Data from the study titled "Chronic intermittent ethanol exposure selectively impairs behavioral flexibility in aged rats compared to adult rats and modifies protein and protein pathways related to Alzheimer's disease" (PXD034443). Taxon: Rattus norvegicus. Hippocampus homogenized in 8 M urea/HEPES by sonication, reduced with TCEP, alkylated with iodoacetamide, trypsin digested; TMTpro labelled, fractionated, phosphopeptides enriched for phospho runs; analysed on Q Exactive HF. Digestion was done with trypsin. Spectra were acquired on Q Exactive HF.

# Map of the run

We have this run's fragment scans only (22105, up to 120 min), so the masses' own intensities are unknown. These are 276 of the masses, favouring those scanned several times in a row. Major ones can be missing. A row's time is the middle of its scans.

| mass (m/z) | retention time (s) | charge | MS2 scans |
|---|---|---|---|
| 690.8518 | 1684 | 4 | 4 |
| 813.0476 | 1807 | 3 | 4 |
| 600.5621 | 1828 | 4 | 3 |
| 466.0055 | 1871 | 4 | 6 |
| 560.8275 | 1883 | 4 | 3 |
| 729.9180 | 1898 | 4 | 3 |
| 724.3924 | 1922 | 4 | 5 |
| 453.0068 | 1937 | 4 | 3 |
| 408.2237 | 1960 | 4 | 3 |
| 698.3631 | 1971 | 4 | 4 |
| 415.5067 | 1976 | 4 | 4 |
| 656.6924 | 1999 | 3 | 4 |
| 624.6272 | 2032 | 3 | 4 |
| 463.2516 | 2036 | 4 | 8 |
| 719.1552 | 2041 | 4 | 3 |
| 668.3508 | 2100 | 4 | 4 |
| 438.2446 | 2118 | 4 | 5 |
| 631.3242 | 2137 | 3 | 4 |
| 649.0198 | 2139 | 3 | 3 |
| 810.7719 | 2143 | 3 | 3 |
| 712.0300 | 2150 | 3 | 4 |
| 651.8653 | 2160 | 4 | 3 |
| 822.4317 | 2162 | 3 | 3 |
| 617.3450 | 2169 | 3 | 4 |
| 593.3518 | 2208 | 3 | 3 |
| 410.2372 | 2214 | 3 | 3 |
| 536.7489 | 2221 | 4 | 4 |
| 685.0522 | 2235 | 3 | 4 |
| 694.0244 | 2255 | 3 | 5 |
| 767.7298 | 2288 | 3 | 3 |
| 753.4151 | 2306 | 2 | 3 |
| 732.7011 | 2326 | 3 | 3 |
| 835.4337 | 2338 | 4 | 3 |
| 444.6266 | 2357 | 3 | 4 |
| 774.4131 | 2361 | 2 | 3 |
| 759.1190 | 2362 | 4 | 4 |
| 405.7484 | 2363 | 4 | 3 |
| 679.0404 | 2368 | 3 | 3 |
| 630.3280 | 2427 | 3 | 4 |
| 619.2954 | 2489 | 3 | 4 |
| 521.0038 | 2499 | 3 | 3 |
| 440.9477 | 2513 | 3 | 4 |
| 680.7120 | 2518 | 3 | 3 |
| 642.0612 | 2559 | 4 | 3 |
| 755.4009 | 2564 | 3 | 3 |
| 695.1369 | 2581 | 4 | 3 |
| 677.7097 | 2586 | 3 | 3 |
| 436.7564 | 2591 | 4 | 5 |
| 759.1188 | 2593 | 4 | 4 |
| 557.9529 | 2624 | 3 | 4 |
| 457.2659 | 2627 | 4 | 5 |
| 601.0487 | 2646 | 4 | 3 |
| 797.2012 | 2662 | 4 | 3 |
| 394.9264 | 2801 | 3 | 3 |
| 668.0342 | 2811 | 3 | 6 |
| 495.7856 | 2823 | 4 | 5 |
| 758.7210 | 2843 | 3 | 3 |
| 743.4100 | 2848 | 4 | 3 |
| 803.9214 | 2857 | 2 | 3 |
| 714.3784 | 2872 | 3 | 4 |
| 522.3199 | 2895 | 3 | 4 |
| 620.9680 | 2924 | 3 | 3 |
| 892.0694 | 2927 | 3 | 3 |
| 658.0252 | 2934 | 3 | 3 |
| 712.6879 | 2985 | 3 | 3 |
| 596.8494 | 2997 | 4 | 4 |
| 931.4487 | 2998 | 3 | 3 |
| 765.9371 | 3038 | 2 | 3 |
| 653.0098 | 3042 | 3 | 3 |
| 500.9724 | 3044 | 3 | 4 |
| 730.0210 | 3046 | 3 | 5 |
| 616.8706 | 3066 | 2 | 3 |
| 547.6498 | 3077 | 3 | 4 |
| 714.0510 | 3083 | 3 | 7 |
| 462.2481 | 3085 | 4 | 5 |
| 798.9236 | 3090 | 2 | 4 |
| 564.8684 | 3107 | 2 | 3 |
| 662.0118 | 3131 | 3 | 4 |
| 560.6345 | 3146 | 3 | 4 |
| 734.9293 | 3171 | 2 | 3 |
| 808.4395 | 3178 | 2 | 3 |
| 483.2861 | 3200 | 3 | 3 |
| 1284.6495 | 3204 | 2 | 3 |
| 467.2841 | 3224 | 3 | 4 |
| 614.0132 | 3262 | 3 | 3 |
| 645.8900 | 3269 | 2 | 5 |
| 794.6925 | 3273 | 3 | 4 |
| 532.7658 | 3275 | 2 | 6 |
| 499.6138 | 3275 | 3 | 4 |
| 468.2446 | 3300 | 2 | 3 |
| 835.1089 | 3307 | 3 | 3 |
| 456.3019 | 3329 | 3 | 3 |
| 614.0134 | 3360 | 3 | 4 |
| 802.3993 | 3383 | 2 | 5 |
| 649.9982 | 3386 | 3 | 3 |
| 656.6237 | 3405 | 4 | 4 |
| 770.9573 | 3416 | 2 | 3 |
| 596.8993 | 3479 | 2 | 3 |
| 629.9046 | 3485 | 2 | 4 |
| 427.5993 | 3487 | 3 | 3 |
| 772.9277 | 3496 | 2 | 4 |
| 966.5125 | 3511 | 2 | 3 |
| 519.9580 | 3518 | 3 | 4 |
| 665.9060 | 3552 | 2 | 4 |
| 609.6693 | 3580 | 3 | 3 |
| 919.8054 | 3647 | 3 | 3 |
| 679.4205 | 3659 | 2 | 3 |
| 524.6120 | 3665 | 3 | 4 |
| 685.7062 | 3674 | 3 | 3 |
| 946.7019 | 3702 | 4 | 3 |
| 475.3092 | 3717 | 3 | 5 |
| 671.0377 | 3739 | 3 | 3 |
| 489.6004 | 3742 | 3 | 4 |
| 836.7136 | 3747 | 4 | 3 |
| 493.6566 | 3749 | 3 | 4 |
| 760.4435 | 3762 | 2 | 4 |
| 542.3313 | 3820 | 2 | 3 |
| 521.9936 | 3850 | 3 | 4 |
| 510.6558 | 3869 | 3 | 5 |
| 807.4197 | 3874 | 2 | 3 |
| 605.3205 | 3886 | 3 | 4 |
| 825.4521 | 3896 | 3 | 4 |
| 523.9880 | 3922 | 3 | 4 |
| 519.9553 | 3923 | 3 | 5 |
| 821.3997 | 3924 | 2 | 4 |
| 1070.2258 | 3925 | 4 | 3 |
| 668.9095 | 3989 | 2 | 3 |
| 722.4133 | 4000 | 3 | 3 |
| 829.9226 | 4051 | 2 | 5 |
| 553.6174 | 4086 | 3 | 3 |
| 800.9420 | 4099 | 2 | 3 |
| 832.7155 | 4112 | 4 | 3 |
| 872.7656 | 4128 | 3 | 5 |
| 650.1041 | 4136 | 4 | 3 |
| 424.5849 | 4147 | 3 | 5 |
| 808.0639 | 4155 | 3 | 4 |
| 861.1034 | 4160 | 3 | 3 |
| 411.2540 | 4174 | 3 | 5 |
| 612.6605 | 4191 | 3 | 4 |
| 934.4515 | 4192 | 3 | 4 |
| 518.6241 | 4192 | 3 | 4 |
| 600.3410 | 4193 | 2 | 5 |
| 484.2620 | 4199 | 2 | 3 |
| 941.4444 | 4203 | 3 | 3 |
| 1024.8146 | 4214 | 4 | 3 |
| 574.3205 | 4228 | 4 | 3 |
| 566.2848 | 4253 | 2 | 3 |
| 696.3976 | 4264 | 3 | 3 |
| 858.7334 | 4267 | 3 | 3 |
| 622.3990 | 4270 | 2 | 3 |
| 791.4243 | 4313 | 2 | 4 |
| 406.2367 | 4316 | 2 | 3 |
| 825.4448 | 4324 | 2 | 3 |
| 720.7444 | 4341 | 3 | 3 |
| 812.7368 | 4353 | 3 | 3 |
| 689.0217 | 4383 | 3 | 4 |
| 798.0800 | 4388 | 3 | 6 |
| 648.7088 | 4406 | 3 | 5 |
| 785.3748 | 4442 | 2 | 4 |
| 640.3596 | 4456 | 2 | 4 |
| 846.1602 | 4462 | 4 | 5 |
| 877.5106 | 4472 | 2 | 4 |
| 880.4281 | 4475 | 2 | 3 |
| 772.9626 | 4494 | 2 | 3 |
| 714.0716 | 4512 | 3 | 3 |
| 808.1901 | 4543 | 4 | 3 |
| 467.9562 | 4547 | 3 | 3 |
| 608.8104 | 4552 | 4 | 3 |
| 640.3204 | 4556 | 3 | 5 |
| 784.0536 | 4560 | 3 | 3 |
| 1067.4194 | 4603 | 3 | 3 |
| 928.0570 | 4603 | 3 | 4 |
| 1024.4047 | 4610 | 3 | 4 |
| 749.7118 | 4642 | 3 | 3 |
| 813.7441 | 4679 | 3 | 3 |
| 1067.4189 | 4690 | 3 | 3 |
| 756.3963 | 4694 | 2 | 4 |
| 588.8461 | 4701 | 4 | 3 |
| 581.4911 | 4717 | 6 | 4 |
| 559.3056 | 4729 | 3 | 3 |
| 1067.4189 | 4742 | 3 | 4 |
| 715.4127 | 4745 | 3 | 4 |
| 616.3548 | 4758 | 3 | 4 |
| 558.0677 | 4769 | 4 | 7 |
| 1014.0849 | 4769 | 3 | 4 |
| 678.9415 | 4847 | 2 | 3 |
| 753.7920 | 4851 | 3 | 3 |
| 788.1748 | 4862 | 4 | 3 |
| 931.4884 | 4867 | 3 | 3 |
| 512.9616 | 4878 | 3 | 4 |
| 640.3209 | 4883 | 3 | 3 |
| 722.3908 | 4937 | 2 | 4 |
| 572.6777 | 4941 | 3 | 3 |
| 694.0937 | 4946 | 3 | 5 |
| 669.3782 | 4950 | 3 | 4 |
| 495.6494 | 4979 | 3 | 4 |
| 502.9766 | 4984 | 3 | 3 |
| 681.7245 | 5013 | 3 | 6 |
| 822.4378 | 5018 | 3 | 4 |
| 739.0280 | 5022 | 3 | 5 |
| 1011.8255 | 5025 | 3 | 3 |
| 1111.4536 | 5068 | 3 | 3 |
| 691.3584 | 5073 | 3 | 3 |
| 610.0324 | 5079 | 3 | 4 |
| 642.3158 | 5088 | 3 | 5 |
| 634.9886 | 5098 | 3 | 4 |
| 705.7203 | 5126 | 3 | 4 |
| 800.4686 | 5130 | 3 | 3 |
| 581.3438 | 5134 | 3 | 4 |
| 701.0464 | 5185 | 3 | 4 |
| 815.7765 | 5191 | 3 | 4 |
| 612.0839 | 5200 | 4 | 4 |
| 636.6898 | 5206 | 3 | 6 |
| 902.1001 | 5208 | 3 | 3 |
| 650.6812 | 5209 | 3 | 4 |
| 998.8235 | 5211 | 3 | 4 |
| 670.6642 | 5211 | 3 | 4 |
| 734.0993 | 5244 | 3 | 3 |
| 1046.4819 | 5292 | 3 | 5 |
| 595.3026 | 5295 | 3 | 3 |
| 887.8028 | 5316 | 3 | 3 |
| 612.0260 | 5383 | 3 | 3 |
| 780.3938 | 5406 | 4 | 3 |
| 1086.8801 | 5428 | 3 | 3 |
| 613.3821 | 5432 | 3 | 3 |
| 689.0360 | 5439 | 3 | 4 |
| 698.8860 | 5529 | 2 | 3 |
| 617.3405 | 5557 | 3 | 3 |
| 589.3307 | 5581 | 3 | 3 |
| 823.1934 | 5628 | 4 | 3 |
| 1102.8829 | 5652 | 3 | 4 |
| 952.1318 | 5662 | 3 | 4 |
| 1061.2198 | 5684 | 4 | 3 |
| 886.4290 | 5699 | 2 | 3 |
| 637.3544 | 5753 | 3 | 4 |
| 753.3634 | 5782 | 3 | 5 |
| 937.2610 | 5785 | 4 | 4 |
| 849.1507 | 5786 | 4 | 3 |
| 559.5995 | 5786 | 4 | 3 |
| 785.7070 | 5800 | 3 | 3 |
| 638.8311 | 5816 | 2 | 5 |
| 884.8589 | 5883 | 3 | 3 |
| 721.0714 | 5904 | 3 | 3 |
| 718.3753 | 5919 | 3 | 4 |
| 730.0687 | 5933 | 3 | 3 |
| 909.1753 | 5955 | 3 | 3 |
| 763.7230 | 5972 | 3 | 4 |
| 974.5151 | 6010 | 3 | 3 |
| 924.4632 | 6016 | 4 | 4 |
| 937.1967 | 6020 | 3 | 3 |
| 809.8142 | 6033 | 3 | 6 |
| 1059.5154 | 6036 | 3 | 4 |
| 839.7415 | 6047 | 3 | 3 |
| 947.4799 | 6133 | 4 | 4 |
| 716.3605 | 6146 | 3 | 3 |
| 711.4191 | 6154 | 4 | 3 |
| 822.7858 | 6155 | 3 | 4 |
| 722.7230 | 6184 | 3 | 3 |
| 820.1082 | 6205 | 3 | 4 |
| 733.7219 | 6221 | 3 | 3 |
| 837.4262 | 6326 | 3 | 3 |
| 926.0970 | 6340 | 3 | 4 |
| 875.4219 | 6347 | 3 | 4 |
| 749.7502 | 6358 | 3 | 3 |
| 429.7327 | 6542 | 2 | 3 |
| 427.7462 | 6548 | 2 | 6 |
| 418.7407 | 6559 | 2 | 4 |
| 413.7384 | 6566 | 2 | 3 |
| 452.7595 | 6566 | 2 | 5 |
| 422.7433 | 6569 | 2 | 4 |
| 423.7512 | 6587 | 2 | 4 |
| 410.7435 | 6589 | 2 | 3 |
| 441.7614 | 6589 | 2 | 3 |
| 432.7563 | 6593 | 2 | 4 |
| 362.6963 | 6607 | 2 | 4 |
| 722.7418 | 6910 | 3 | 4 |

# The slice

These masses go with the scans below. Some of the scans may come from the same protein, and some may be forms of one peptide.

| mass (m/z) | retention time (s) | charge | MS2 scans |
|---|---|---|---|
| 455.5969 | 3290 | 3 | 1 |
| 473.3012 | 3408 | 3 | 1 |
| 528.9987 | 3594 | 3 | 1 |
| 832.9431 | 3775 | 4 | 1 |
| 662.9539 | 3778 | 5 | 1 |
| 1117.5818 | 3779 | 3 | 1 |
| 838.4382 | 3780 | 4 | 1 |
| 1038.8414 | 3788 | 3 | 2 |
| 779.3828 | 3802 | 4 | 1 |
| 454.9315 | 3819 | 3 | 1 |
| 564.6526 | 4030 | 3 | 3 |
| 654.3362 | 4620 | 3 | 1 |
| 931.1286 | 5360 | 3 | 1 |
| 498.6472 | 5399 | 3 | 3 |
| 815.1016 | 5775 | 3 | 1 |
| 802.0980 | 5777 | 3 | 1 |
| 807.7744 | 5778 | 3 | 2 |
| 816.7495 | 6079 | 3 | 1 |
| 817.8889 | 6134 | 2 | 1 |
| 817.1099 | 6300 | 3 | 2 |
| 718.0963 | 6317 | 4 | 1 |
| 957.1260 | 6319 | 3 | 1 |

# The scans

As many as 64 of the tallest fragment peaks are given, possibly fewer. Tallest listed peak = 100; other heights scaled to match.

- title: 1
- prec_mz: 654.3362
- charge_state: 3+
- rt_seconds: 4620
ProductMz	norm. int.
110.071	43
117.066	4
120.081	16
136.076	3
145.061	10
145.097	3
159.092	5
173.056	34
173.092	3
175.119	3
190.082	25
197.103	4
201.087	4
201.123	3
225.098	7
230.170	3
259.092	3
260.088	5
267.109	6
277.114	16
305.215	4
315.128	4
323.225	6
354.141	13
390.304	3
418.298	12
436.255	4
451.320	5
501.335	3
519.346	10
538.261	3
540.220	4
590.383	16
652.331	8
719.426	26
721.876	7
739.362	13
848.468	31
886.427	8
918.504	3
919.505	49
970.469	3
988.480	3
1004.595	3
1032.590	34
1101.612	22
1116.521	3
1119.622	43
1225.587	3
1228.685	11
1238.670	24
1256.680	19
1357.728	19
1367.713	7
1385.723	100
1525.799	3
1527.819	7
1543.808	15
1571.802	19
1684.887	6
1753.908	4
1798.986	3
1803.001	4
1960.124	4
Identified fragments: y2 = 190.082, y3 = 277.114, b1 = 418.298, b2 = 519.346, b3 = 590.383, b4 = 719.426, b5 = 848.468, b6 = 919.505, b7 = 1032.590, b8 = 1119.622, b9 = 1256.680, b10 = 1385.723, b11 = 1571.802, b12 = 1684.887, y2-NH3 = 173.056, y3-NH3 = 260.088, b2-H2O = 501.335, b8-H2O = 1101.612, b9-H2O = 1238.670, b10-H2O = 1367.713, b13-H2O = 1753.908, a1 = 390.304, a7 = 1004.595, a9 = 1228.685, a10 = 1357.728, a11 = 1543.808, internal SG-CO = 117.066, internal SG = 145.061, internal TA-CO = 145.097, internal TA = 173.092, internal SH-CO = 197.103, internal AE = 201.087, internal IS = 201.123, internal SH = 225.098, internal EE = 259.092, internal HE = 267.109, internal SHE = 354.141, internal SHEW = 540.220, imm. H = 110.071, imm. W = 159.092, whole tag = 305.215
Plausible peptides:
1) [+304.2071]-ITAEEAISHEWISGN | 99%
Source protein: CaM kinase-like vesicle-associated protein (Camkv, Q63092)

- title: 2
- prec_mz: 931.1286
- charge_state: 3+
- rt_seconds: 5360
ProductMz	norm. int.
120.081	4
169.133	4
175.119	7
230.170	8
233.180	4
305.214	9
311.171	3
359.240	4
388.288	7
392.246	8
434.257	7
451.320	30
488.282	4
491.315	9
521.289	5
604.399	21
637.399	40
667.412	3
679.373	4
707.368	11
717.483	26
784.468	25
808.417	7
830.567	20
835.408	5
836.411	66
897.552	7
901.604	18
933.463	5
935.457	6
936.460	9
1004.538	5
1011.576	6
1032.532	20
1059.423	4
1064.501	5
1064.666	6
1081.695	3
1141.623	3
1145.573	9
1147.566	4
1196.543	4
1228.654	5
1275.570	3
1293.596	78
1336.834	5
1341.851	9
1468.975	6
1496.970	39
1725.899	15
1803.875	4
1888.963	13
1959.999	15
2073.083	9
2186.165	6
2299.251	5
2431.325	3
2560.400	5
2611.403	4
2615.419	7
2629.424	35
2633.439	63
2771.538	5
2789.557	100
Identified fragments: y1 = 451.320, y2 = 637.399, y3 = 784.468, y4 = 897.552, y6 = 1141.623, y7 = 1228.654, b1 = 434.257, b2 = 521.289, b3 = 707.368, b4 = 836.411, b5 = 933.463, b6 = 1032.532, b7 = 1147.566, a3 = 679.373, a4 = 808.417, a6 = 1004.538, imm. F = 120.081, whole tag = 305.214
Plausible peptides:
1) [+304.2071]-ESWEPVN[+0.9840]NGSGTSEDLFWK[+304.2071] | 50%
2) [+304.2071]-ESWEPVNN[+0.9840]GSGTSEDLFWK[+304.2071] | 45%
Source protein: Calcium-dependent secretion activator 1 (Cadps, Q62717)

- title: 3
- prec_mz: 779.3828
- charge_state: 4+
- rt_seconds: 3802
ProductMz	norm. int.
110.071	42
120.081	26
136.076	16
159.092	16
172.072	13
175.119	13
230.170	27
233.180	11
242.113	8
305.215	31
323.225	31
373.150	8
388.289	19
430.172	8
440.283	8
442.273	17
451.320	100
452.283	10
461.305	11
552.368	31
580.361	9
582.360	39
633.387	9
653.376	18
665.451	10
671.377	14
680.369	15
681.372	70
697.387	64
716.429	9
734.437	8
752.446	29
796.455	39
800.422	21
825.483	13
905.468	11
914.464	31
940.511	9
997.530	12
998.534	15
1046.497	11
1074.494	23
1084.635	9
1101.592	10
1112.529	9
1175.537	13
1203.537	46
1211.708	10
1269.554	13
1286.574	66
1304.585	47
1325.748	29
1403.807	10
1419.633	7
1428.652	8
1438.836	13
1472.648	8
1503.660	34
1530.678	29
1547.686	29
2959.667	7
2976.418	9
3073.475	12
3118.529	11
Identified fragments: y1 = 451.320, y2 = 582.360, y3 = 697.387, y4 = 796.455, b1 = 442.273, b3 = 671.377, b4 = 800.422, b5 = 914.464, b6 = 1074.494, b7 = 1203.537, b8 = 1304.585, b10 = 1547.686, b8-H2O = 1286.574, b9-H2O = 1472.648, a6 = 1046.497, a7 = 1175.537, internal NG = 172.072, imm. H = 110.071, imm. W = 159.092, whole tag = 305.215
Plausible peptides:
1) [+304.2071]-HTQENC[+57.0215]ETWGVNGETGTLVDMK[+304.2071] | 99%
Source protein: T-complex protein 1 subunit gamma (Cct3, Q6P502)

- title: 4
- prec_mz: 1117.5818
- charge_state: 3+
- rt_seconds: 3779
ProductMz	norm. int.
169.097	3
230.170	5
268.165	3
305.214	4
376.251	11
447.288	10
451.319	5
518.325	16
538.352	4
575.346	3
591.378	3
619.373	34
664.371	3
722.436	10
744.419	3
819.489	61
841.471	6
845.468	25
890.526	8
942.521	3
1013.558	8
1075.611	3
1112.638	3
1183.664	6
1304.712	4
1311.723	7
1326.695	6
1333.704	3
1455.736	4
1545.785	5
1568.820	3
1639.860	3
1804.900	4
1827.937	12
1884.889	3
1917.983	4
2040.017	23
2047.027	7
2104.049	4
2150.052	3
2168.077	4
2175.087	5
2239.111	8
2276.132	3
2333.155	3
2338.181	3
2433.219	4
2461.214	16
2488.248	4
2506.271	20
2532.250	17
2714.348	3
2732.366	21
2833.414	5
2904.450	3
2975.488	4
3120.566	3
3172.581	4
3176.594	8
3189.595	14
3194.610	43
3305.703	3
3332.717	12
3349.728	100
Identified fragments: y1 = 451.319, y2 = 538.352, y4 = 722.436, y5 = 819.489, y6 = 890.526, y8 = 1075.611, y11 = 1304.712, y12 = 1455.736, y13 = 1568.820, y14 = 1639.860, y16 = 1827.937, y18 = 2040.017, y19 = 2168.077, y20 = 2239.111, y21 = 2338.181, y23 = 2506.271, y25 = 2732.366, y26 = 2833.414, y27 = 2904.450, y28 = 2975.488, b1 = 376.251, b2 = 447.288, b3 = 518.325, b4 = 619.373, b6 = 845.468, b7 = 942.521, b8 = 1013.558, b10 = 1183.664, b11 = 1311.723, b18 = 2047.027, b19 = 2104.049, b20 = 2175.087, b21 = 2276.132, b22 = 2333.155, b23 = 2461.214, b24 = 2532.250, y19-H2O = 2150.052, y23-H2O = 2488.248, y25-H2O = 2714.348, a4 = 591.378, a23 = 2433.219, internal PA = 169.097, internal PAV = 268.165, whole tag = 305.214
Plausible peptides:
1) [+304.2071]-AAATPEPAVAQPDSTALEGATGQAPPSSK[+304.2071], carrying a sodium ion in place of a proton (+21.982 Da) at an undetermined site | 90%
Source protein: CaM kinase-like vesicle-associated protein (Camkv, Q63092)

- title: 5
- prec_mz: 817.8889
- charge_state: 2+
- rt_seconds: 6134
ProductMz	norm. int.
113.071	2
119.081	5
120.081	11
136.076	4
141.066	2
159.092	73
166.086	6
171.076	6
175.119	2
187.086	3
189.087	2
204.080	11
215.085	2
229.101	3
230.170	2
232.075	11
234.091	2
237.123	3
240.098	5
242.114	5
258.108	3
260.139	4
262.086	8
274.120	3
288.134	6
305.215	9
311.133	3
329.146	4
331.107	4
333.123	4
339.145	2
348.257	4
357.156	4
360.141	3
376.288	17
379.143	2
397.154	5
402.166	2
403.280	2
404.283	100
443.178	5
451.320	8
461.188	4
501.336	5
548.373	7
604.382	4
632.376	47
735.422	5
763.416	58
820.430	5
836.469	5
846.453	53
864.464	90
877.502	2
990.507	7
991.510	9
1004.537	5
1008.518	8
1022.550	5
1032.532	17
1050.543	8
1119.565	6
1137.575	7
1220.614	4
Identified fragments: y1 = 166.086, y2 = 237.123, y3 = 397.154, b1 = 404.283, b2 = 501.336, b3 = 632.376, b4 = 763.416, b5 = 864.464, b6 = 1050.543, b7 = 1137.575, y3-H2O = 379.143, b5-H2O = 846.453, b6-H2O = 1032.532, b7-H2O = 1119.565, b8-H2O = 1220.614, a1 = 376.288, a3 = 604.382, a4 = 735.422, a5 = 836.469, a6 = 1022.550, internal ST-H2O = 171.076, internal ST = 189.087, internal C[+57.0215]A-CO = 204.080, internal PM = 229.101, internal C[+57.0215]A = 232.075, internal TC[+57.0215]-CO = 234.091, internal TW-CO = 260.139, internal TC[+57.0215] = 262.086, internal WS = 274.120, internal TW = 288.134, internal TC[+57.0215]A = 333.123, internal PMM = 360.141, internal PMMT = 461.188, imm. F = 120.081, imm. W = 159.092, whole tag = 305.215
Plausible peptides:
1) [+304.2071]-VPMMTWSTC[+57.0215]AF | 99%
Source protein: E3 ubiquitin-protein ligase (Ubr1, D5MTG9)

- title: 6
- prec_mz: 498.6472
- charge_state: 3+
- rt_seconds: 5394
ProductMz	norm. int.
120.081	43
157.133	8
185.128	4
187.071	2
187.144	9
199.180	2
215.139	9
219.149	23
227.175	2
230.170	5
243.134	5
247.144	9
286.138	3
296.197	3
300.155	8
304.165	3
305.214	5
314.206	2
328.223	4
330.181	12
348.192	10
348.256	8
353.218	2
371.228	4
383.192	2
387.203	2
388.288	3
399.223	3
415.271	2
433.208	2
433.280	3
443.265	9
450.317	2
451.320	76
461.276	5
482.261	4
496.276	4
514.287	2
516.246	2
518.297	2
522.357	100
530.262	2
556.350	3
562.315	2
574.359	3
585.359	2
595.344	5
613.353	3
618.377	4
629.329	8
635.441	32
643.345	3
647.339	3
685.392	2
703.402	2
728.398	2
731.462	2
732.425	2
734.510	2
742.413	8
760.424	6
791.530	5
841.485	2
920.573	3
Identified fragments: y1 = 451.320, y2 = 522.357, y3 = 635.441, y4 = 734.510, y5 = 791.530, y6 = 920.573, b2 = 247.144, b3 = 348.192, b4 = 461.276, b5 = 574.359, b6 = 703.402, b7 = 760.424, b3-H2O = 330.181, b4-H2O = 443.265, b5-H2O = 556.350, b6-H2O = 685.392, b7-H2O = 742.413, b8-H2O = 841.485, a2 = 219.149, a4 = 433.280, a7 = 732.425, internal LA-CO = 157.133, internal LA = 185.128, internal EG = 187.071, internal TI-CO = 187.144, internal IL-CO = 199.180, internal TI = 215.139, internal IL = 227.175, internal LE = 243.134, internal EGV = 286.138, internal VTI-H2O = 296.197, internal LEG = 300.155, internal VTI = 314.206, internal TIL = 328.223, internal LEGV = 399.223, imm. F = 120.081, whole tag = 305.214
Plausible peptides:
1) FVTILEGVLAK[+304.2071] | 99%
Source protein: Calcium-dependent secretion activator 1 (Cadps, Q62717)

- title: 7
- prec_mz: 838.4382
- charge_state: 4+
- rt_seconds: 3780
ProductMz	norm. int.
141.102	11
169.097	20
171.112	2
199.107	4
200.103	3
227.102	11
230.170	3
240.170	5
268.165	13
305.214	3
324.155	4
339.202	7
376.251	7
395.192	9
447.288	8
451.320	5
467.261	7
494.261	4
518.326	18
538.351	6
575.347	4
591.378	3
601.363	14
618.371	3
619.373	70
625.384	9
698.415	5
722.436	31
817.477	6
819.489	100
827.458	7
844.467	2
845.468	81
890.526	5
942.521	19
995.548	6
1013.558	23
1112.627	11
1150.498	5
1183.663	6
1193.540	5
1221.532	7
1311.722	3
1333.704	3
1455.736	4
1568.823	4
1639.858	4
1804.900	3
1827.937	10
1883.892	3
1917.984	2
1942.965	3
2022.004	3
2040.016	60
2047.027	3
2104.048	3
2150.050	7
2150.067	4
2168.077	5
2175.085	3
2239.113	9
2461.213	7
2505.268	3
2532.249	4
Same neutral mass as scan 4, at another charge and at about the same time. Shared peaks include that scan's y6, y12, y13, y14, y16, y18, y19 and y20.
Identified fragments: y1 = 451.320, y2 = 538.351, y3 = 625.384, y4 = 722.436, y5 = 819.489, y6 = 890.526, y12 = 1455.736, y13 = 1568.823, y14 = 1639.858, y16 = 1827.937, y17 = 1942.965, y18 = 2040.016, y19 = 2168.077, y20 = 2239.113, b1 = 376.251, b2 = 447.288, b3 = 518.326, b4 = 619.373, b6 = 845.468, b7 = 942.521, b8 = 1013.558, b9 = 1112.627, b10 = 1183.663, b11 = 1311.722, b18 = 2047.027, b19 = 2104.048, b20 = 2175.085, b23 = 2461.213, b24 = 2532.249, y18-H2O = 2022.004, y19-H2O = 2150.067, b4-H2O = 601.363, b5-H2O = 698.415, b6-H2O = 827.458, b8-H2O = 995.548, a4 = 591.378, a6 = 817.477, internal PA-CO = 141.102, internal PA = 169.097, internal AV = 171.112, internal TP = 199.107, internal AQ = 200.103, internal PE = 227.102, internal PAV = 268.165, internal PEP = 324.155, internal PAVA = 339.202, internal PEPA = 395.192, internal PAVAQ = 467.261, internal PEPAV = 494.261, whole tag = 305.214
Plausible peptides:
1) [+304.2071]-AAATPEPAVAQPDSTALEGATGQAPPSSK[+304.2071] with a sodium ion in place of a proton (+21.982 Da); the site is not settled | 90%
Source protein: CaM kinase-like vesicle-associated protein (Camkv, Q63092)

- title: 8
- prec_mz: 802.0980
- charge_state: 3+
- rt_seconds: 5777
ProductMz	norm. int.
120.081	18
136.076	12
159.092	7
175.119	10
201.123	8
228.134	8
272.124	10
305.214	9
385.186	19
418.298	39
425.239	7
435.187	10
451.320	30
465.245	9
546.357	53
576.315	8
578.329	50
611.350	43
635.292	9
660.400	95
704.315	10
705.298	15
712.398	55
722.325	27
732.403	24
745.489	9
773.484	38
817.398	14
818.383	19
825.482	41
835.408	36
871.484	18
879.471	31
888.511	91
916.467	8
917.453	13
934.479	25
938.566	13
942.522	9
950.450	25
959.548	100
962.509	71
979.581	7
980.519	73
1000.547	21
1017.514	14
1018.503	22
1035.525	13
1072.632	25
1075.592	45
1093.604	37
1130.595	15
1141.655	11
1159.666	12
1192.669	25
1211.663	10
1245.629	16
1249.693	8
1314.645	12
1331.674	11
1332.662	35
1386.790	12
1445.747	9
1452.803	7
Identified fragments: no assignments
Plausible peptides: unknown

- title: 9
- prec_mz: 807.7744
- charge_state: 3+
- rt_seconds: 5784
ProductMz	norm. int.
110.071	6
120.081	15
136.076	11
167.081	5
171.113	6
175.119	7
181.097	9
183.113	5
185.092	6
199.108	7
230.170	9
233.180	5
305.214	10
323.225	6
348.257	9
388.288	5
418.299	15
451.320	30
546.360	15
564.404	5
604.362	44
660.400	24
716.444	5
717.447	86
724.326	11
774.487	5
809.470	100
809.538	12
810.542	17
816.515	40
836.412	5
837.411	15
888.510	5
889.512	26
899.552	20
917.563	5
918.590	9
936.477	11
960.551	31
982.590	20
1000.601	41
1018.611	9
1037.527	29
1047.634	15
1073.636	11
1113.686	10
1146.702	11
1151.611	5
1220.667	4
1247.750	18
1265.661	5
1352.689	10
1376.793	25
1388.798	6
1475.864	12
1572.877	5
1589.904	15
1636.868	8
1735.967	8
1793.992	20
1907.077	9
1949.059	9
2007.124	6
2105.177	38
Identified fragments: y1 = 175.119, b1 = 418.299, b2 = 546.360, b3 = 660.400, b5 = 888.510, whole tag = 305.214
Plausible peptides:
1) [+304.2071]-LQNLDALSNLTVLSMQSNR | 90%
Source protein: Protein phosphatase 1 regulatory subunit 7 (Ppp1r7, Q5HZV9)

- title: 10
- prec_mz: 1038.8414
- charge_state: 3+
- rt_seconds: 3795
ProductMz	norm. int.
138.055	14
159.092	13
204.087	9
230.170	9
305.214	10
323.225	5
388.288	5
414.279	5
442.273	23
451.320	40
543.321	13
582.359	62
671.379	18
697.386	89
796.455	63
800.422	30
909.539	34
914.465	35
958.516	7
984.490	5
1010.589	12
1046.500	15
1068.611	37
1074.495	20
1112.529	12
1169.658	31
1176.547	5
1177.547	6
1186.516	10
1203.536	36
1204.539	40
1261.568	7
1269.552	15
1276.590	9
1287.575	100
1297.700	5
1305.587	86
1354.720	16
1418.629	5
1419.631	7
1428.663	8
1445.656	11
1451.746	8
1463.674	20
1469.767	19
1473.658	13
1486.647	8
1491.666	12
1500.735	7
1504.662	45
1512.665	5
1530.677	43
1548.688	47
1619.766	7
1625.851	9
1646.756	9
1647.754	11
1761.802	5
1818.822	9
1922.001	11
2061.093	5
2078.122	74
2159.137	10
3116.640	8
Same neutral mass as scan 3, at another charge and at about the same time. The peaks in common include scan 3's b4, b5, b6, b7, y1, y2, y3 and y4.
Identified fragments: y1 = 451.320, y2 = 582.359, y3 = 697.386, y4 = 796.455, y5 = 909.539, y6 = 1010.589, y9 = 1297.700, y10 = 1354.720, b1 = 442.273, b2 = 543.321, b3 = 671.379, b4 = 800.422, b5 = 914.465, b6 = 1074.495, b7 = 1203.536, b11 = 1646.756, y11-NH3 = 1451.746, b7-NH3 = 1186.516, a1 = 414.279, a6 = 1046.500, imm. W = 159.092, whole tag = 305.214, b7 iso1 = 1204.539, b11 iso1 = 1647.754
Plausible peptides:
1) [+304.2071]-HTQENC[+57.0215]ETWGVNGETGTLVDMK[+304.2071] | 99%
Source protein: T-complex protein 1 subunit gamma (Cct3, Q6P502)

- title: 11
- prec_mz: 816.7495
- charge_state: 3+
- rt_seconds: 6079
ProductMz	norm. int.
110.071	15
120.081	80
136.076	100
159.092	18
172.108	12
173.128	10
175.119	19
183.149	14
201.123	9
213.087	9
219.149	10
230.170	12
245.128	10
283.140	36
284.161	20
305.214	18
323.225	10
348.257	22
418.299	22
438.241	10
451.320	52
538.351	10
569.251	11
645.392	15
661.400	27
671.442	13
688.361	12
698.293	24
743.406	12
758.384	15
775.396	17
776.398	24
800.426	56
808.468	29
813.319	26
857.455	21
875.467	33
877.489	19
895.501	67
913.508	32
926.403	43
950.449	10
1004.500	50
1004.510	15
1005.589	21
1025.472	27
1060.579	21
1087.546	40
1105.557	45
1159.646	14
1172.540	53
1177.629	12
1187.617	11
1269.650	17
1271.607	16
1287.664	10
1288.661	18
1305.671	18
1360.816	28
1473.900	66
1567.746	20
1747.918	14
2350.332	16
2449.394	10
Identified fragments: y1 = 175.119, y4 = 569.251, y5 = 698.293, y6 = 813.319, y7 = 926.403, y8 = 1025.472, y9 = 1172.540, y10 = 1271.607, b1 = 418.299, b3 = 661.400, b4 = 808.468, b5 = 895.501, b8 = 1177.629, b5-H2O = 877.489, internal PGQ = 283.140, imm. F = 120.081, imm. Y = 136.076, imm. W = 159.092, whole tag = 305.214
Plausible peptides:
1) [+304.2071]-LGWFSPGQVFVLDEYC[+57.0215]AR | 99%
Source protein: Calcium-dependent secretion activator 1 (Cadps, Q62717)

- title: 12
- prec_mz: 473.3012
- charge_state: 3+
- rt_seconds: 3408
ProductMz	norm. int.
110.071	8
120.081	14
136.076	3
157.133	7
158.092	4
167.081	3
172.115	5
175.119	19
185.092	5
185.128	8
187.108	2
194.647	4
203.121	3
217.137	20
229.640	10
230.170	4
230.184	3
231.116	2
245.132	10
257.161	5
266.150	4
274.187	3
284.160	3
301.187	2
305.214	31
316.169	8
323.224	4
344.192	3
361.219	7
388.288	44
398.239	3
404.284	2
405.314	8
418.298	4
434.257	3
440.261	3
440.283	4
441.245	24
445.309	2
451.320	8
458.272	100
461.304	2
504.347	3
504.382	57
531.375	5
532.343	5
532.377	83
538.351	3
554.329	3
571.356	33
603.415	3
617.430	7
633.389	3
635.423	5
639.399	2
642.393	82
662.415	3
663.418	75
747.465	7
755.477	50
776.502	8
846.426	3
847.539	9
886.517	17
Identified fragments: y1 = 175.119, y2 = 274.187, y3 = 361.219, y4 = 458.272, y4++ = 229.640, y5 = 571.356, y6 = 642.393, y7 = 755.477, y8 = 886.517, b2 = 532.377, b3 = 663.418, b4 = 776.502, b5 = 847.539, y1-NH3 = 158.092, y2-NH3 = 257.161, y3-NH3 = 344.192, y4-H2O = 440.261, y4-NH3 = 441.245, y5-NH3 = 554.329, a1 = 405.314, a2 = 504.382, a3 = 635.423, internal LA-CO = 157.133, internal PS-H2O = 167.081, internal PS = 185.092, internal LA = 185.128, internal SV = 187.108, internal VM-CO = 203.121, internal ML-CO = 217.137, internal VM = 231.116, internal ML = 245.132, internal PSV-H2O = 266.150, internal PSV = 284.160, internal MLA = 316.169, whole tag = 305.214
Plausible peptides:
1) K[+304.2071]VMLALPSVR | 95%
Source protein: Protein phosphatase 1 regulatory subunit 7 (Ppp1r7, Q5HZV9)

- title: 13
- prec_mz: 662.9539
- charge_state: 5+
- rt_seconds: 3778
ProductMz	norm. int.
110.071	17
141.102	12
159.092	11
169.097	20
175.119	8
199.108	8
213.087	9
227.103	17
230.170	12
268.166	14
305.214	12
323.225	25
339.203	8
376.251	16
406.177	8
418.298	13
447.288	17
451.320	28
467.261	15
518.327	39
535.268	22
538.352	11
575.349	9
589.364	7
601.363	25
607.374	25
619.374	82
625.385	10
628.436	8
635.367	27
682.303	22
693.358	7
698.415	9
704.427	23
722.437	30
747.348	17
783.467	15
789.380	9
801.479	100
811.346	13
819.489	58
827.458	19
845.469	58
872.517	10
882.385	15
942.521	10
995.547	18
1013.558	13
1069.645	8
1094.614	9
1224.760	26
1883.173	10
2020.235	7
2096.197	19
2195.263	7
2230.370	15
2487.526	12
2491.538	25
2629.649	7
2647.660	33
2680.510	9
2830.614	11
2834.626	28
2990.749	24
Identified fragments: no assignments
Plausible peptides: no confident match

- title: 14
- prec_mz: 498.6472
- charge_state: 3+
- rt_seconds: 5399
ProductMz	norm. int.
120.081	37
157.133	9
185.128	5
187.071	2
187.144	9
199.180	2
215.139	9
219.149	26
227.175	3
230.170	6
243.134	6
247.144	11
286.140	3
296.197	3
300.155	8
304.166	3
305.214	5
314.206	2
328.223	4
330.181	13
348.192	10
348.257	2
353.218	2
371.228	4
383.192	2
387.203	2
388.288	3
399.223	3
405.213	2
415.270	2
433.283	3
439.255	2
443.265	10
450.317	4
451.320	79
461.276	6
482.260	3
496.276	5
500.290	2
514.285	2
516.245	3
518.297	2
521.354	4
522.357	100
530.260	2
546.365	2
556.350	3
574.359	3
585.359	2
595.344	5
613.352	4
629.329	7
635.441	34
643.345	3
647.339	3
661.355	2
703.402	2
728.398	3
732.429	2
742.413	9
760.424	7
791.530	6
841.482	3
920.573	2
Same precursor as scan 6 and at about the same time. Recurring here: scan 6's b5, b6, b7, y1, y2, y3, y5 and y6.
Identified fragments: y1 = 451.320, y2 = 522.357, y3 = 635.441, y5 = 791.530, y6 = 920.573, b2 = 247.144, b3 = 348.192, b4 = 461.276, b5 = 574.359, b6 = 703.402, b7 = 760.424, b3-H2O = 330.181, b4-H2O = 443.265, b5-H2O = 556.350, b7-H2O = 742.413, b8-H2O = 841.482, a2 = 219.149, a4 = 433.283, a5 = 546.365, a7 = 732.429, internal LA-CO = 157.133, internal LA = 185.128, internal EG = 187.071, internal TI-CO = 187.144, internal IL-CO = 199.180, internal TI = 215.139, internal IL = 227.175, internal LE = 243.134, internal EGV = 286.140, internal VTI-H2O = 296.197, internal LEG = 300.155, internal VTI = 314.206, internal TIL = 328.223, internal LEGV = 399.223, imm. F = 120.081, whole tag = 305.214
Plausible peptides:
1) FVTILEGVLAK[+304.2071] | 99%
Source protein: Calcium-dependent secretion activator 1 (Cadps, Q62717)

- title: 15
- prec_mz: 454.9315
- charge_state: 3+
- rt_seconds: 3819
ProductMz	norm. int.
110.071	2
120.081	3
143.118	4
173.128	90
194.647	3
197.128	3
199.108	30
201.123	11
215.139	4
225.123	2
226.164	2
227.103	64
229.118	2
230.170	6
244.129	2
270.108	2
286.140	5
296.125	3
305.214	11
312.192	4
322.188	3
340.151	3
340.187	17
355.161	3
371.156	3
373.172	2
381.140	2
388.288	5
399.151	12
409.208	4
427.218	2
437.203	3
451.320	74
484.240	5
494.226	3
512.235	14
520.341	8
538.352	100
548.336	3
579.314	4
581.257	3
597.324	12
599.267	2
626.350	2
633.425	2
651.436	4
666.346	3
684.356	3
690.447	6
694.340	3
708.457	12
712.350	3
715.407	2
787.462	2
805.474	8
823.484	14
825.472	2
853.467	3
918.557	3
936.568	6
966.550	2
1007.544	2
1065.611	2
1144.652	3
Identified fragments: y1 = 451.320, y1++ = 226.164, y2 = 538.352, y3 = 651.436, y4 = 708.457, y5 = 823.484, y6 = 936.568, y7 = 1065.611, b2 = 201.123, b4 = 427.218, b7 = 712.350, y2-H2O = 520.341, y3-H2O = 633.425, y4-H2O = 690.447, y5-H2O = 805.474, y6-H2O = 918.557, y8-H2O = 1144.652, b4-H2O = 409.208, b7-H2O = 694.340, a2 = 173.128, a7 = 684.356, internal PE-CO = 199.108, internal PE = 227.103, internal ID = 229.118, internal IDG = 286.140, internal LPE = 340.187, internal DGLS = 373.172, internal PEIDG = 512.235, whole tag = 305.214
Plausible peptides:
1) SLPEIDGLSK[+304.2071] | 99%
Source protein: Calcium-dependent secretion activator 1 (Cadps, Q62717)

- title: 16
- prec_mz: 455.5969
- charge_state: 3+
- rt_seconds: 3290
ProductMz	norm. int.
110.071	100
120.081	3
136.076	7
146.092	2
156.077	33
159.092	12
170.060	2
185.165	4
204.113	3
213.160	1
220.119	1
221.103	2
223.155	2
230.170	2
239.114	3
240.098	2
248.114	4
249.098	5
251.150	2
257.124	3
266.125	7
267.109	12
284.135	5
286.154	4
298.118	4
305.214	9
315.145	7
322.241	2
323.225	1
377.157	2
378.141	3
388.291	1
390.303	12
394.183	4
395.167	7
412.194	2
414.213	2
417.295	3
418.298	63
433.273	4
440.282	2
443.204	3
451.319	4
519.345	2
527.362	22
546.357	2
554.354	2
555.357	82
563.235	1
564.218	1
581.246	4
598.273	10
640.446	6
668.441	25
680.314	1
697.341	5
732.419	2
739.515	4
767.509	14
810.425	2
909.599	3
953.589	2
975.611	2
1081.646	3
Identified fragments: y1 = 156.077, y2 = 284.135, y3 = 412.194, y4 = 598.273, y5 = 697.341, y6 = 810.425, b1 = 418.298, b2 = 555.357, b3 = 668.441, b4 = 767.509, b5 = 953.589, b6 = 1081.646, y2-H2O = 266.125, y2-NH3 = 267.109, y3-H2O = 394.183, y3-NH3 = 395.167, y4-NH3 = 581.246, y5-NH3 = 680.314, a1 = 390.303, a2 = 527.362, a3 = 640.446, a4 = 739.515, internal LV-CO = 185.165, internal LV = 213.160, internal HL-CO = 223.155, internal HL = 251.150, internal QQ = 257.124, internal VW = 286.154, internal WQ = 315.145, internal VWQ = 414.213, internal WQQ = 443.204, imm. H = 110.071, imm. W = 159.092, whole tag = 305.214
Plausible peptides:
1) [+304.2071]-LHLVWQQH | 99%
Source protein: E3 ubiquitin-protein ligase (Ubr1, D5MTG9)

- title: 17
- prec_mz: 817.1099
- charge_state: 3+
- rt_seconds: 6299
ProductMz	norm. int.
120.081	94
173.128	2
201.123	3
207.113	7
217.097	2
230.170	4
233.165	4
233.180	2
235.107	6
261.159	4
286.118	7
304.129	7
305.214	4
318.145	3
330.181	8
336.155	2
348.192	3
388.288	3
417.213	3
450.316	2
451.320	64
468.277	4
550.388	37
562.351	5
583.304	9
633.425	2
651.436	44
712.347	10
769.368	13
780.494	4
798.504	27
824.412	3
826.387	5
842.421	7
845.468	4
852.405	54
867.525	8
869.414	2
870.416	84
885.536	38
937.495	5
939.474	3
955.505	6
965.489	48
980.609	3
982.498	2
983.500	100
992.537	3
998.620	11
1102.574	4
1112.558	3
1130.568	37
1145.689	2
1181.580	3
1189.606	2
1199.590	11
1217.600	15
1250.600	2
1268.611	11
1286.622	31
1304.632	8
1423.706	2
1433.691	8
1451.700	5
Identified fragments: y1 = 451.320, y2 = 550.388, y3 = 651.436, y4 = 798.504, y5 = 885.536, y6 = 998.620, y7 = 1145.689, b1 = 468.277, b2 = 583.304, b3 = 712.347, b4 = 769.368, b5 = 870.416, b6 = 983.500, b7 = 1130.568, b8 = 1217.600, b9 = 1304.632, b10 = 1451.700, y3-H2O = 633.425, y4-H2O = 780.494, y5-H2O = 867.525, y6-H2O = 980.609, b5-H2O = 852.405, b6-H2O = 965.489, b7-H2O = 1112.558, b8-H2O = 1199.590, b9-H2O = 1286.622, b10-H2O = 1433.691, a5 = 842.421, a6 = 955.505, a7 = 1102.574, a8 = 1189.606, a10 = 1423.706, internal LS-CO = 173.128, internal LS = 201.123, internal FS-CO = 207.113, internal FS-H2O = 217.097, internal LF-CO = 233.165, internal FS = 235.107, internal LF = 261.159, internal SFT-H2O = 318.145, internal LFS-H2O = 330.181, internal SFT = 336.155, internal LFS = 348.192, imm. F = 120.081, whole tag = 305.214
Plausible peptides:
1) [+304.2071]-YDEGTLFSSFLSFTVK[+304.2071] | 99%
Source protein: Calcium-dependent secretion activator 1 (Cadps, Q62717)

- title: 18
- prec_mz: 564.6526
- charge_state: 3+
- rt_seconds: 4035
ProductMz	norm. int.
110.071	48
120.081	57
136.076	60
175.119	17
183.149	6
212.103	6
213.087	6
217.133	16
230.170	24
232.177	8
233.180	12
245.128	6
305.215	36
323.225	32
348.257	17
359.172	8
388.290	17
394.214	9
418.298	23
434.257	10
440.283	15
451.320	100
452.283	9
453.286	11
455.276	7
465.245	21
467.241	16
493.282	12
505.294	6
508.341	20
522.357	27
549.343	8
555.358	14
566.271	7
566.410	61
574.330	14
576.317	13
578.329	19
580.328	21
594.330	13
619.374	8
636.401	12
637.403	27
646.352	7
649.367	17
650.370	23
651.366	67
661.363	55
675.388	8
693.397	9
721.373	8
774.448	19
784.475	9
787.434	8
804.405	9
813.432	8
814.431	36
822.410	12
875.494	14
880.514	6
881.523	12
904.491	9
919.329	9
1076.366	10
Identified fragments: y1 = 451.320, y2 = 522.357, y3 = 636.401, y5 = 880.514, b1 = 465.245, b2 = 578.329, b3 = 649.367, y3-NH3 = 619.374, internal PFN = 359.172, imm. F = 120.081, imm. Y = 136.076, whole tag = 305.215
Plausible peptides:
1) [+304.2071]-C[+57.0215]IAYPFNAK[+304.2071] | 99%
Source protein: Calcium-dependent secretion activator 1 (Cadps, Q62717)

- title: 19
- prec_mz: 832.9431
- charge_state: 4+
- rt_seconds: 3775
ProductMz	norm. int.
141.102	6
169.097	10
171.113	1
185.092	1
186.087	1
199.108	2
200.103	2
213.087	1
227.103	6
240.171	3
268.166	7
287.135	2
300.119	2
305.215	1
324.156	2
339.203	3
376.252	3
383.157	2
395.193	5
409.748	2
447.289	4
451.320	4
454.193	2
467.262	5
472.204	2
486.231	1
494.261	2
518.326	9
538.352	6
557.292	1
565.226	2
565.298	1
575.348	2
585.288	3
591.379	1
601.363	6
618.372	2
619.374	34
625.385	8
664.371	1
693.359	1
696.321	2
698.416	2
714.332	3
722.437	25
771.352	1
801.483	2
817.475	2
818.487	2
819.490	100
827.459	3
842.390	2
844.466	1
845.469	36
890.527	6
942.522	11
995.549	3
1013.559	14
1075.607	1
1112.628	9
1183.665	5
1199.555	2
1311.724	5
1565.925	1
Compared with scan 4, this peptide measures about 21.98 Da lighter. Shared peaks include that scan's b10, b11, y1, y2, y4, y5, y6 and y8.
Identified fragments: y1 = 451.320, y2 = 538.352, y3 = 625.385, y4 = 722.437, y5 = 819.490, y6 = 890.527, y8 = 1075.607, b1 = 376.252, b2 = 447.289, b3 = 518.326, b4 = 619.374, b6 = 845.469, b7 = 942.522, b8 = 1013.559, b9 = 1112.628, b10 = 1183.665, b11 = 1311.724, y5-H2O = 801.483, b4-H2O = 601.363, b5-H2O = 698.416, b6-H2O = 827.459, b8-H2O = 995.549, a4 = 591.379, a6 = 817.475, internal PA-CO = 141.102, internal PA = 169.097, internal AV = 171.113, internal PS = 185.092, internal GQ = 186.087, internal TP = 199.108, internal AQ = 200.103, internal PD = 213.087, internal PE = 227.103, internal PAV = 268.166, internal TGQ = 287.135, internal PDS = 300.119, internal PEP = 324.156, internal PAVA = 339.203, internal PEPA = 395.193, internal PAVAQ = 467.262, internal PDSTA = 472.204, internal PEPAV = 494.261, internal PEPAVA = 565.298, internal PDSTAL = 585.288, whole tag = 305.215
Plausible peptides:
1) [+304.2071]-AAATPEPAVAQPDSTALEGATGQAPPSSK[+304.2071] | 99%
Source protein: CaM kinase-like vesicle-associated protein (Camkv, Q63092)

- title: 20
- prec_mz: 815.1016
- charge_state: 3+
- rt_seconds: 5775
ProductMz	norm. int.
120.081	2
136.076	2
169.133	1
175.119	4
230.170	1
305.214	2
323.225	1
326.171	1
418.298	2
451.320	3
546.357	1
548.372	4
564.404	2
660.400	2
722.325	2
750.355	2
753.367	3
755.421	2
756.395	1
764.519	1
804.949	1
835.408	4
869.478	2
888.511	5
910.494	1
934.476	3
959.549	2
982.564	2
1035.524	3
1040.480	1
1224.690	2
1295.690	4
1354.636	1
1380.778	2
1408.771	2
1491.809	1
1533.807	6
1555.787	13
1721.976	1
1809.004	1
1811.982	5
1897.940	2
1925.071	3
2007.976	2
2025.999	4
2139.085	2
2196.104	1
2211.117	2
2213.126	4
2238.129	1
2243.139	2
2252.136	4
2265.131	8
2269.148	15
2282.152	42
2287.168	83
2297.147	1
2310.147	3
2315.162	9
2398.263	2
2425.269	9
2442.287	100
Relative to scan 9, this peptide measures about 21.98 Da heavier. Shared peaks include that scan's b1, b2, b3 and y1. Moved by the same mass: that scan's b5 to 910.494.
Identified fragments: y1 = 175.119, y6 = 722.325, y7 = 835.408, y8 = 934.476, y9 = 1035.524, y14 = 1533.807, y17 = 1897.940, y18 = 2025.999, b1 = 418.298, b2 = 546.357, b3 = 660.400, b5 = 910.494, b9 = 1295.690, b10 = 1408.771, b13 = 1721.976, b14 = 1809.004, y18-H2O = 2007.976, b11-H2O = 1491.809, b18-NH3 = 2252.136, a10 = 1380.778, whole tag = 305.214
Plausible peptides:
1) [+304.2071]-LQNLDALSNLTVLSMQSNR with a sodium ion in place of a proton (+21.982 Da); the site is not settled | 90%
Source protein: Protein phosphatase 1 regulatory subunit 7 (Ppp1r7, Q5HZV9)

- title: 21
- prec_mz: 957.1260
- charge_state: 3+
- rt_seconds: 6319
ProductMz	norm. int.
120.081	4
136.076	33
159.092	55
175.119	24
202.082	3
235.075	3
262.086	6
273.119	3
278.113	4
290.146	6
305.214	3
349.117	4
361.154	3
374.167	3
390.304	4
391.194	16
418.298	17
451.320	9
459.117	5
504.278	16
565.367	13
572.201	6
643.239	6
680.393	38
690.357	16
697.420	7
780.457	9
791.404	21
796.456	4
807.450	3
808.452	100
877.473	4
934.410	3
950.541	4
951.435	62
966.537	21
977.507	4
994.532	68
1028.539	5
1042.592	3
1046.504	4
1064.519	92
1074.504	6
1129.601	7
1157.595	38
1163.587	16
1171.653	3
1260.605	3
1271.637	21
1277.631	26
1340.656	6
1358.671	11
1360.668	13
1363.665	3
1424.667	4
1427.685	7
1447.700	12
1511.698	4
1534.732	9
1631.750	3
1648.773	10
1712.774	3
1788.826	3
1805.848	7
Identified fragments: y1 = 175.119, y2 = 290.146, y3 = 391.194, y4 = 504.278, y5 = 690.357, y6 = 791.404, y7 = 951.435, y8 = 1064.519, y9 = 1163.587, y10 = 1277.631, y11 = 1424.667, y12 = 1511.698, y14 = 1712.774, b1 = 418.298, b2 = 565.367, b3 = 680.393, b4 = 808.452, b5 = 994.532, b6 = 1157.595, b7 = 1271.637, b8 = 1358.671, b12 = 1805.848, y2-NH3 = 273.119, y3-NH3 = 374.167, y7-NH3 = 934.410, y8-H2O = 1046.504, y10-NH3 = 1260.605, y11-CH4SO = 1360.668, y12-CH4SO = 1447.700, y13-CH4SO = 1534.732, y14-CH4SO = 1648.773, b5-NH3 = 977.507, b8-H2O = 1340.656, b9-H2O = 1427.685, b12-NH3 = 1788.826, a1 = 390.304, a4 = 780.457, a5 = 966.537, a6 = 1129.601, internal NS = 202.082, internal SM[+15.9949] = 235.075, internal M[+15.9949]N = 262.086, internal YN = 278.113, internal SM[+15.9949]N = 349.117, internal M[+15.9949]NV = 361.154, imm. F = 120.081, imm. Y = 136.076, imm. W = 159.092, whole tag = 305.214
Plausible peptides:
1) [+304.2071]-LFDQWYNSSM[+15.9949]NVIC[+57.0215]TWLTDR | 99%
Source protein: Calcium-dependent secretion activator 1 (Cadps, Q62717)

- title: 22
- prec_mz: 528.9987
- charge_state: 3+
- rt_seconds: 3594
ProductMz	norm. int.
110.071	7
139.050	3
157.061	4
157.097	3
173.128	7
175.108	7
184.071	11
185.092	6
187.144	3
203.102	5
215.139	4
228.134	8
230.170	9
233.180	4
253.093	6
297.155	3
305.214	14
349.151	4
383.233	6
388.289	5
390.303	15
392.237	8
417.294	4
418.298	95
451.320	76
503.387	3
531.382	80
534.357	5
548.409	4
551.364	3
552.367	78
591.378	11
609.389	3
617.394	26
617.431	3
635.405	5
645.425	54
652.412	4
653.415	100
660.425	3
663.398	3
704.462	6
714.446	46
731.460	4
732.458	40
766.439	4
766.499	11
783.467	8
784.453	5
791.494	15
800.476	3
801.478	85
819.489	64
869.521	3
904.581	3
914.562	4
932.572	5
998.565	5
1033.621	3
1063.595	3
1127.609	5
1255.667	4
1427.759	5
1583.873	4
Identified fragments: y1 = 451.320, y2 = 552.367, y3 = 653.415, y4 = 766.499, b1 = 418.298, b2 = 531.382, b3 = 645.425, b4 = 732.458, b5 = 819.489, b6 = 932.572, b7 = 1033.621, y2-H2O = 534.357, y3-H2O = 635.405, b4-H2O = 714.446, b5-H2O = 801.478, b6-H2O = 914.562, a1 = 390.303, a2 = 503.387, a3 = 617.431, a4 = 704.462, a5 = 791.494, a6 = 904.581, internal TT-CO = 175.108, internal TT-H2O = 185.092, internal IT-CO = 187.144, internal TT = 203.102, internal IT = 215.139, internal IN = 228.134, whole tag = 305.214
Plausible peptides:
1) [+304.2071]-IINSSITTK[+304.2071] | 99%
Source protein: T-complex protein 1 subunit gamma (Cct3, Q6P502)

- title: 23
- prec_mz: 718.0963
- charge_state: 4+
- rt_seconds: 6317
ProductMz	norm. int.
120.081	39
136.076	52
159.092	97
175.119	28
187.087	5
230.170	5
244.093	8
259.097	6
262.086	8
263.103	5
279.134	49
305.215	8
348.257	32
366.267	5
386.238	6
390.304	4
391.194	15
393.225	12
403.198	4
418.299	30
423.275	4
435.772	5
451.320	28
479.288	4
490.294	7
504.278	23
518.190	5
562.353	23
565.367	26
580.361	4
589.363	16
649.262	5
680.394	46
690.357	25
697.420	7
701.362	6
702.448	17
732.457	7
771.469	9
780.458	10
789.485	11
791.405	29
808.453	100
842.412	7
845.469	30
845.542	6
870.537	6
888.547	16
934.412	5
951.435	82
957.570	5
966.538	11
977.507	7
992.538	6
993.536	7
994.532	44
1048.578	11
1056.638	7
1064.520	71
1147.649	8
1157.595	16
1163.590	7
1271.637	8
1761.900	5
Same neutral mass as scan 21, at another charge and at about the same time. The peaks in common include scan 21's y1, y3, y4, y5, y6, y7, y8 and y9.
Identified fragments: y1 = 175.119, y3 = 391.194, y4 = 504.278, y5 = 690.357, y6 = 791.405, y7 = 951.435, y8 = 1064.520, y9 = 1163.590, b1 = 418.299, b2 = 565.367, b3 = 680.394, b4 = 808.453, b5 = 994.532, b6 = 1157.595, b7 = 1271.637, y7-NH3 = 934.412, b5-NH3 = 977.507, a1 = 390.304, a4 = 780.458, a5 = 966.538, internal DQ = 244.093, internal M[+15.9949]N = 262.086, internal FD = 263.103, imm. F = 120.081, imm. Y = 136.076, imm. W = 159.092, whole tag = 305.215
Plausible peptides:
1) [+304.2071]-LFDQWYNSSM[+15.9949]NVIC[+57.0215]TWLTDR | 99%
Source protein: Calcium-dependent secretion activator 1 (Cadps, Q62717)

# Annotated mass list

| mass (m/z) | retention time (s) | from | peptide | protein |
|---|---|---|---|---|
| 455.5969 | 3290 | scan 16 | [+304.2071]-LHLVWQQH | Ubr1 |
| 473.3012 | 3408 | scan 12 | K[+304.2071]VMLALPSVR | Ppp1r7 |
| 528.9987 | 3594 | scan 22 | [+304.2071]-IINSSITTK[+304.2071] | Cct3 |
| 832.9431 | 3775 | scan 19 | [+304.2071]-AAATPEPAVAQPDSTALEGATGQAPPSSK[+304.2071] | Camkv |
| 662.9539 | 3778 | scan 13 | unassigned | - |
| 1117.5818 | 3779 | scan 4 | [+304.2071]-AAATPEPAVAQPDSTALEGATGQAPPSSK[+304.2071] + a sodium ion in place of a proton (+21.982 Da) (site open) | Camkv |
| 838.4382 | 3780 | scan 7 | [+304.2071]-AAATPEPAVAQPDSTALEGATGQAPPSSK[+304.2071] with a sodium ion in place of a proton (+21.982 Da); the site is not settled | Camkv |
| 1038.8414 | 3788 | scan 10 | [+304.2071]-HTQENC[+57.0215]ETWGVNGETGTLVDMK[+304.2071] | Cct3 |
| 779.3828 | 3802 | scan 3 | [+304.2071]-HTQENC[+57.0215]ETWGVNGETGTLVDMK[+304.2071] | Cct3 |
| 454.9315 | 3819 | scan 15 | SLPEIDGLSK[+304.2071] | Cadps |
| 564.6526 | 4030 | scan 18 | [+304.2071]-C[+57.0215]IAYPFNAK[+304.2071] | Cadps |
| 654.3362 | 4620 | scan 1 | [+304.2071]-ITAEEAISHEWISGN | Camkv |
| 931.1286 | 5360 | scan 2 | [+304.2071]-ESWEPVN[+0.9840]NGSGTSEDLFWK[+304.2071] (site uncertain) | Cadps |
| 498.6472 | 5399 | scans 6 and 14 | FVTILEGVLAK[+304.2071] | Cadps |
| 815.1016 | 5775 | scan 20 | [+304.2071]-LQNLDALSNLTVLSMQSNR + a sodium ion in place of a proton (+21.982 Da) (site open) | Ppp1r7 |
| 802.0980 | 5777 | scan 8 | unassigned | - |
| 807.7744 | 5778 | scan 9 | [+304.2071]-LQNLDALSNLTVLSMQSNR | Ppp1r7 |
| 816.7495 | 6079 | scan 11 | [+304.2071]-LGWFSPGQVFVLDEYC[+57.0215]AR | Cadps |
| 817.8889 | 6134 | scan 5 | [+304.2071]-VPMMTWSTC[+57.0215]AF | Ubr1 |
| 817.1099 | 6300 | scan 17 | [+304.2071]-YDEGTLFSSFLSFTVK[+304.2071] | Cadps |
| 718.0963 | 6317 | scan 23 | [+304.2071]-LFDQWYNSSM[+15.9949]NVIC[+57.0215]TWLTDR | Cadps |
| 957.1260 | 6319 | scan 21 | [+304.2071]-LFDQWYNSSM[+15.9949]NVIC[+57.0215]TWLTDR | Cadps |

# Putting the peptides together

- Scans 1, 4, 7 and 19: 2 peptides of CaM kinase-like vesicle-associated protein (Camkv, Q63092). These scans cover residues 275-289 and 459-487 of its 504 residues.
- Scans 2, 6, 11, 14, 15, 17, 18, 21 and 23: 7 peptides of Calcium-dependent secretion activator 1 (Cadps, Q62717). These scans cover residues 126-134, 219-228, 699-716, 988-1006, 1121-1131, 1135-1150 and 1193-1212 of its 1289 residues.
- Scans 3, 10 and 22: 2 peptides of T-complex protein 1 subunit gamma (Cct3, Q6P502). These scans cover residues 155-163 and 470-491 of its 545 residues.
- Scans 5 and 16: 2 peptides of E3 ubiquitin-protein ligase (Ubr1, D5MTG9). These scans cover residues 1321-1331 and 1726-1733 of its 1757 residues.
- Scans 9, 12 and 20: 2 peptides of Protein phosphatase 1 regulatory subunit 7 (Ppp1r7, Q5HZV9). These scans cover residues 223-241 and 342-351 of its 360 residues.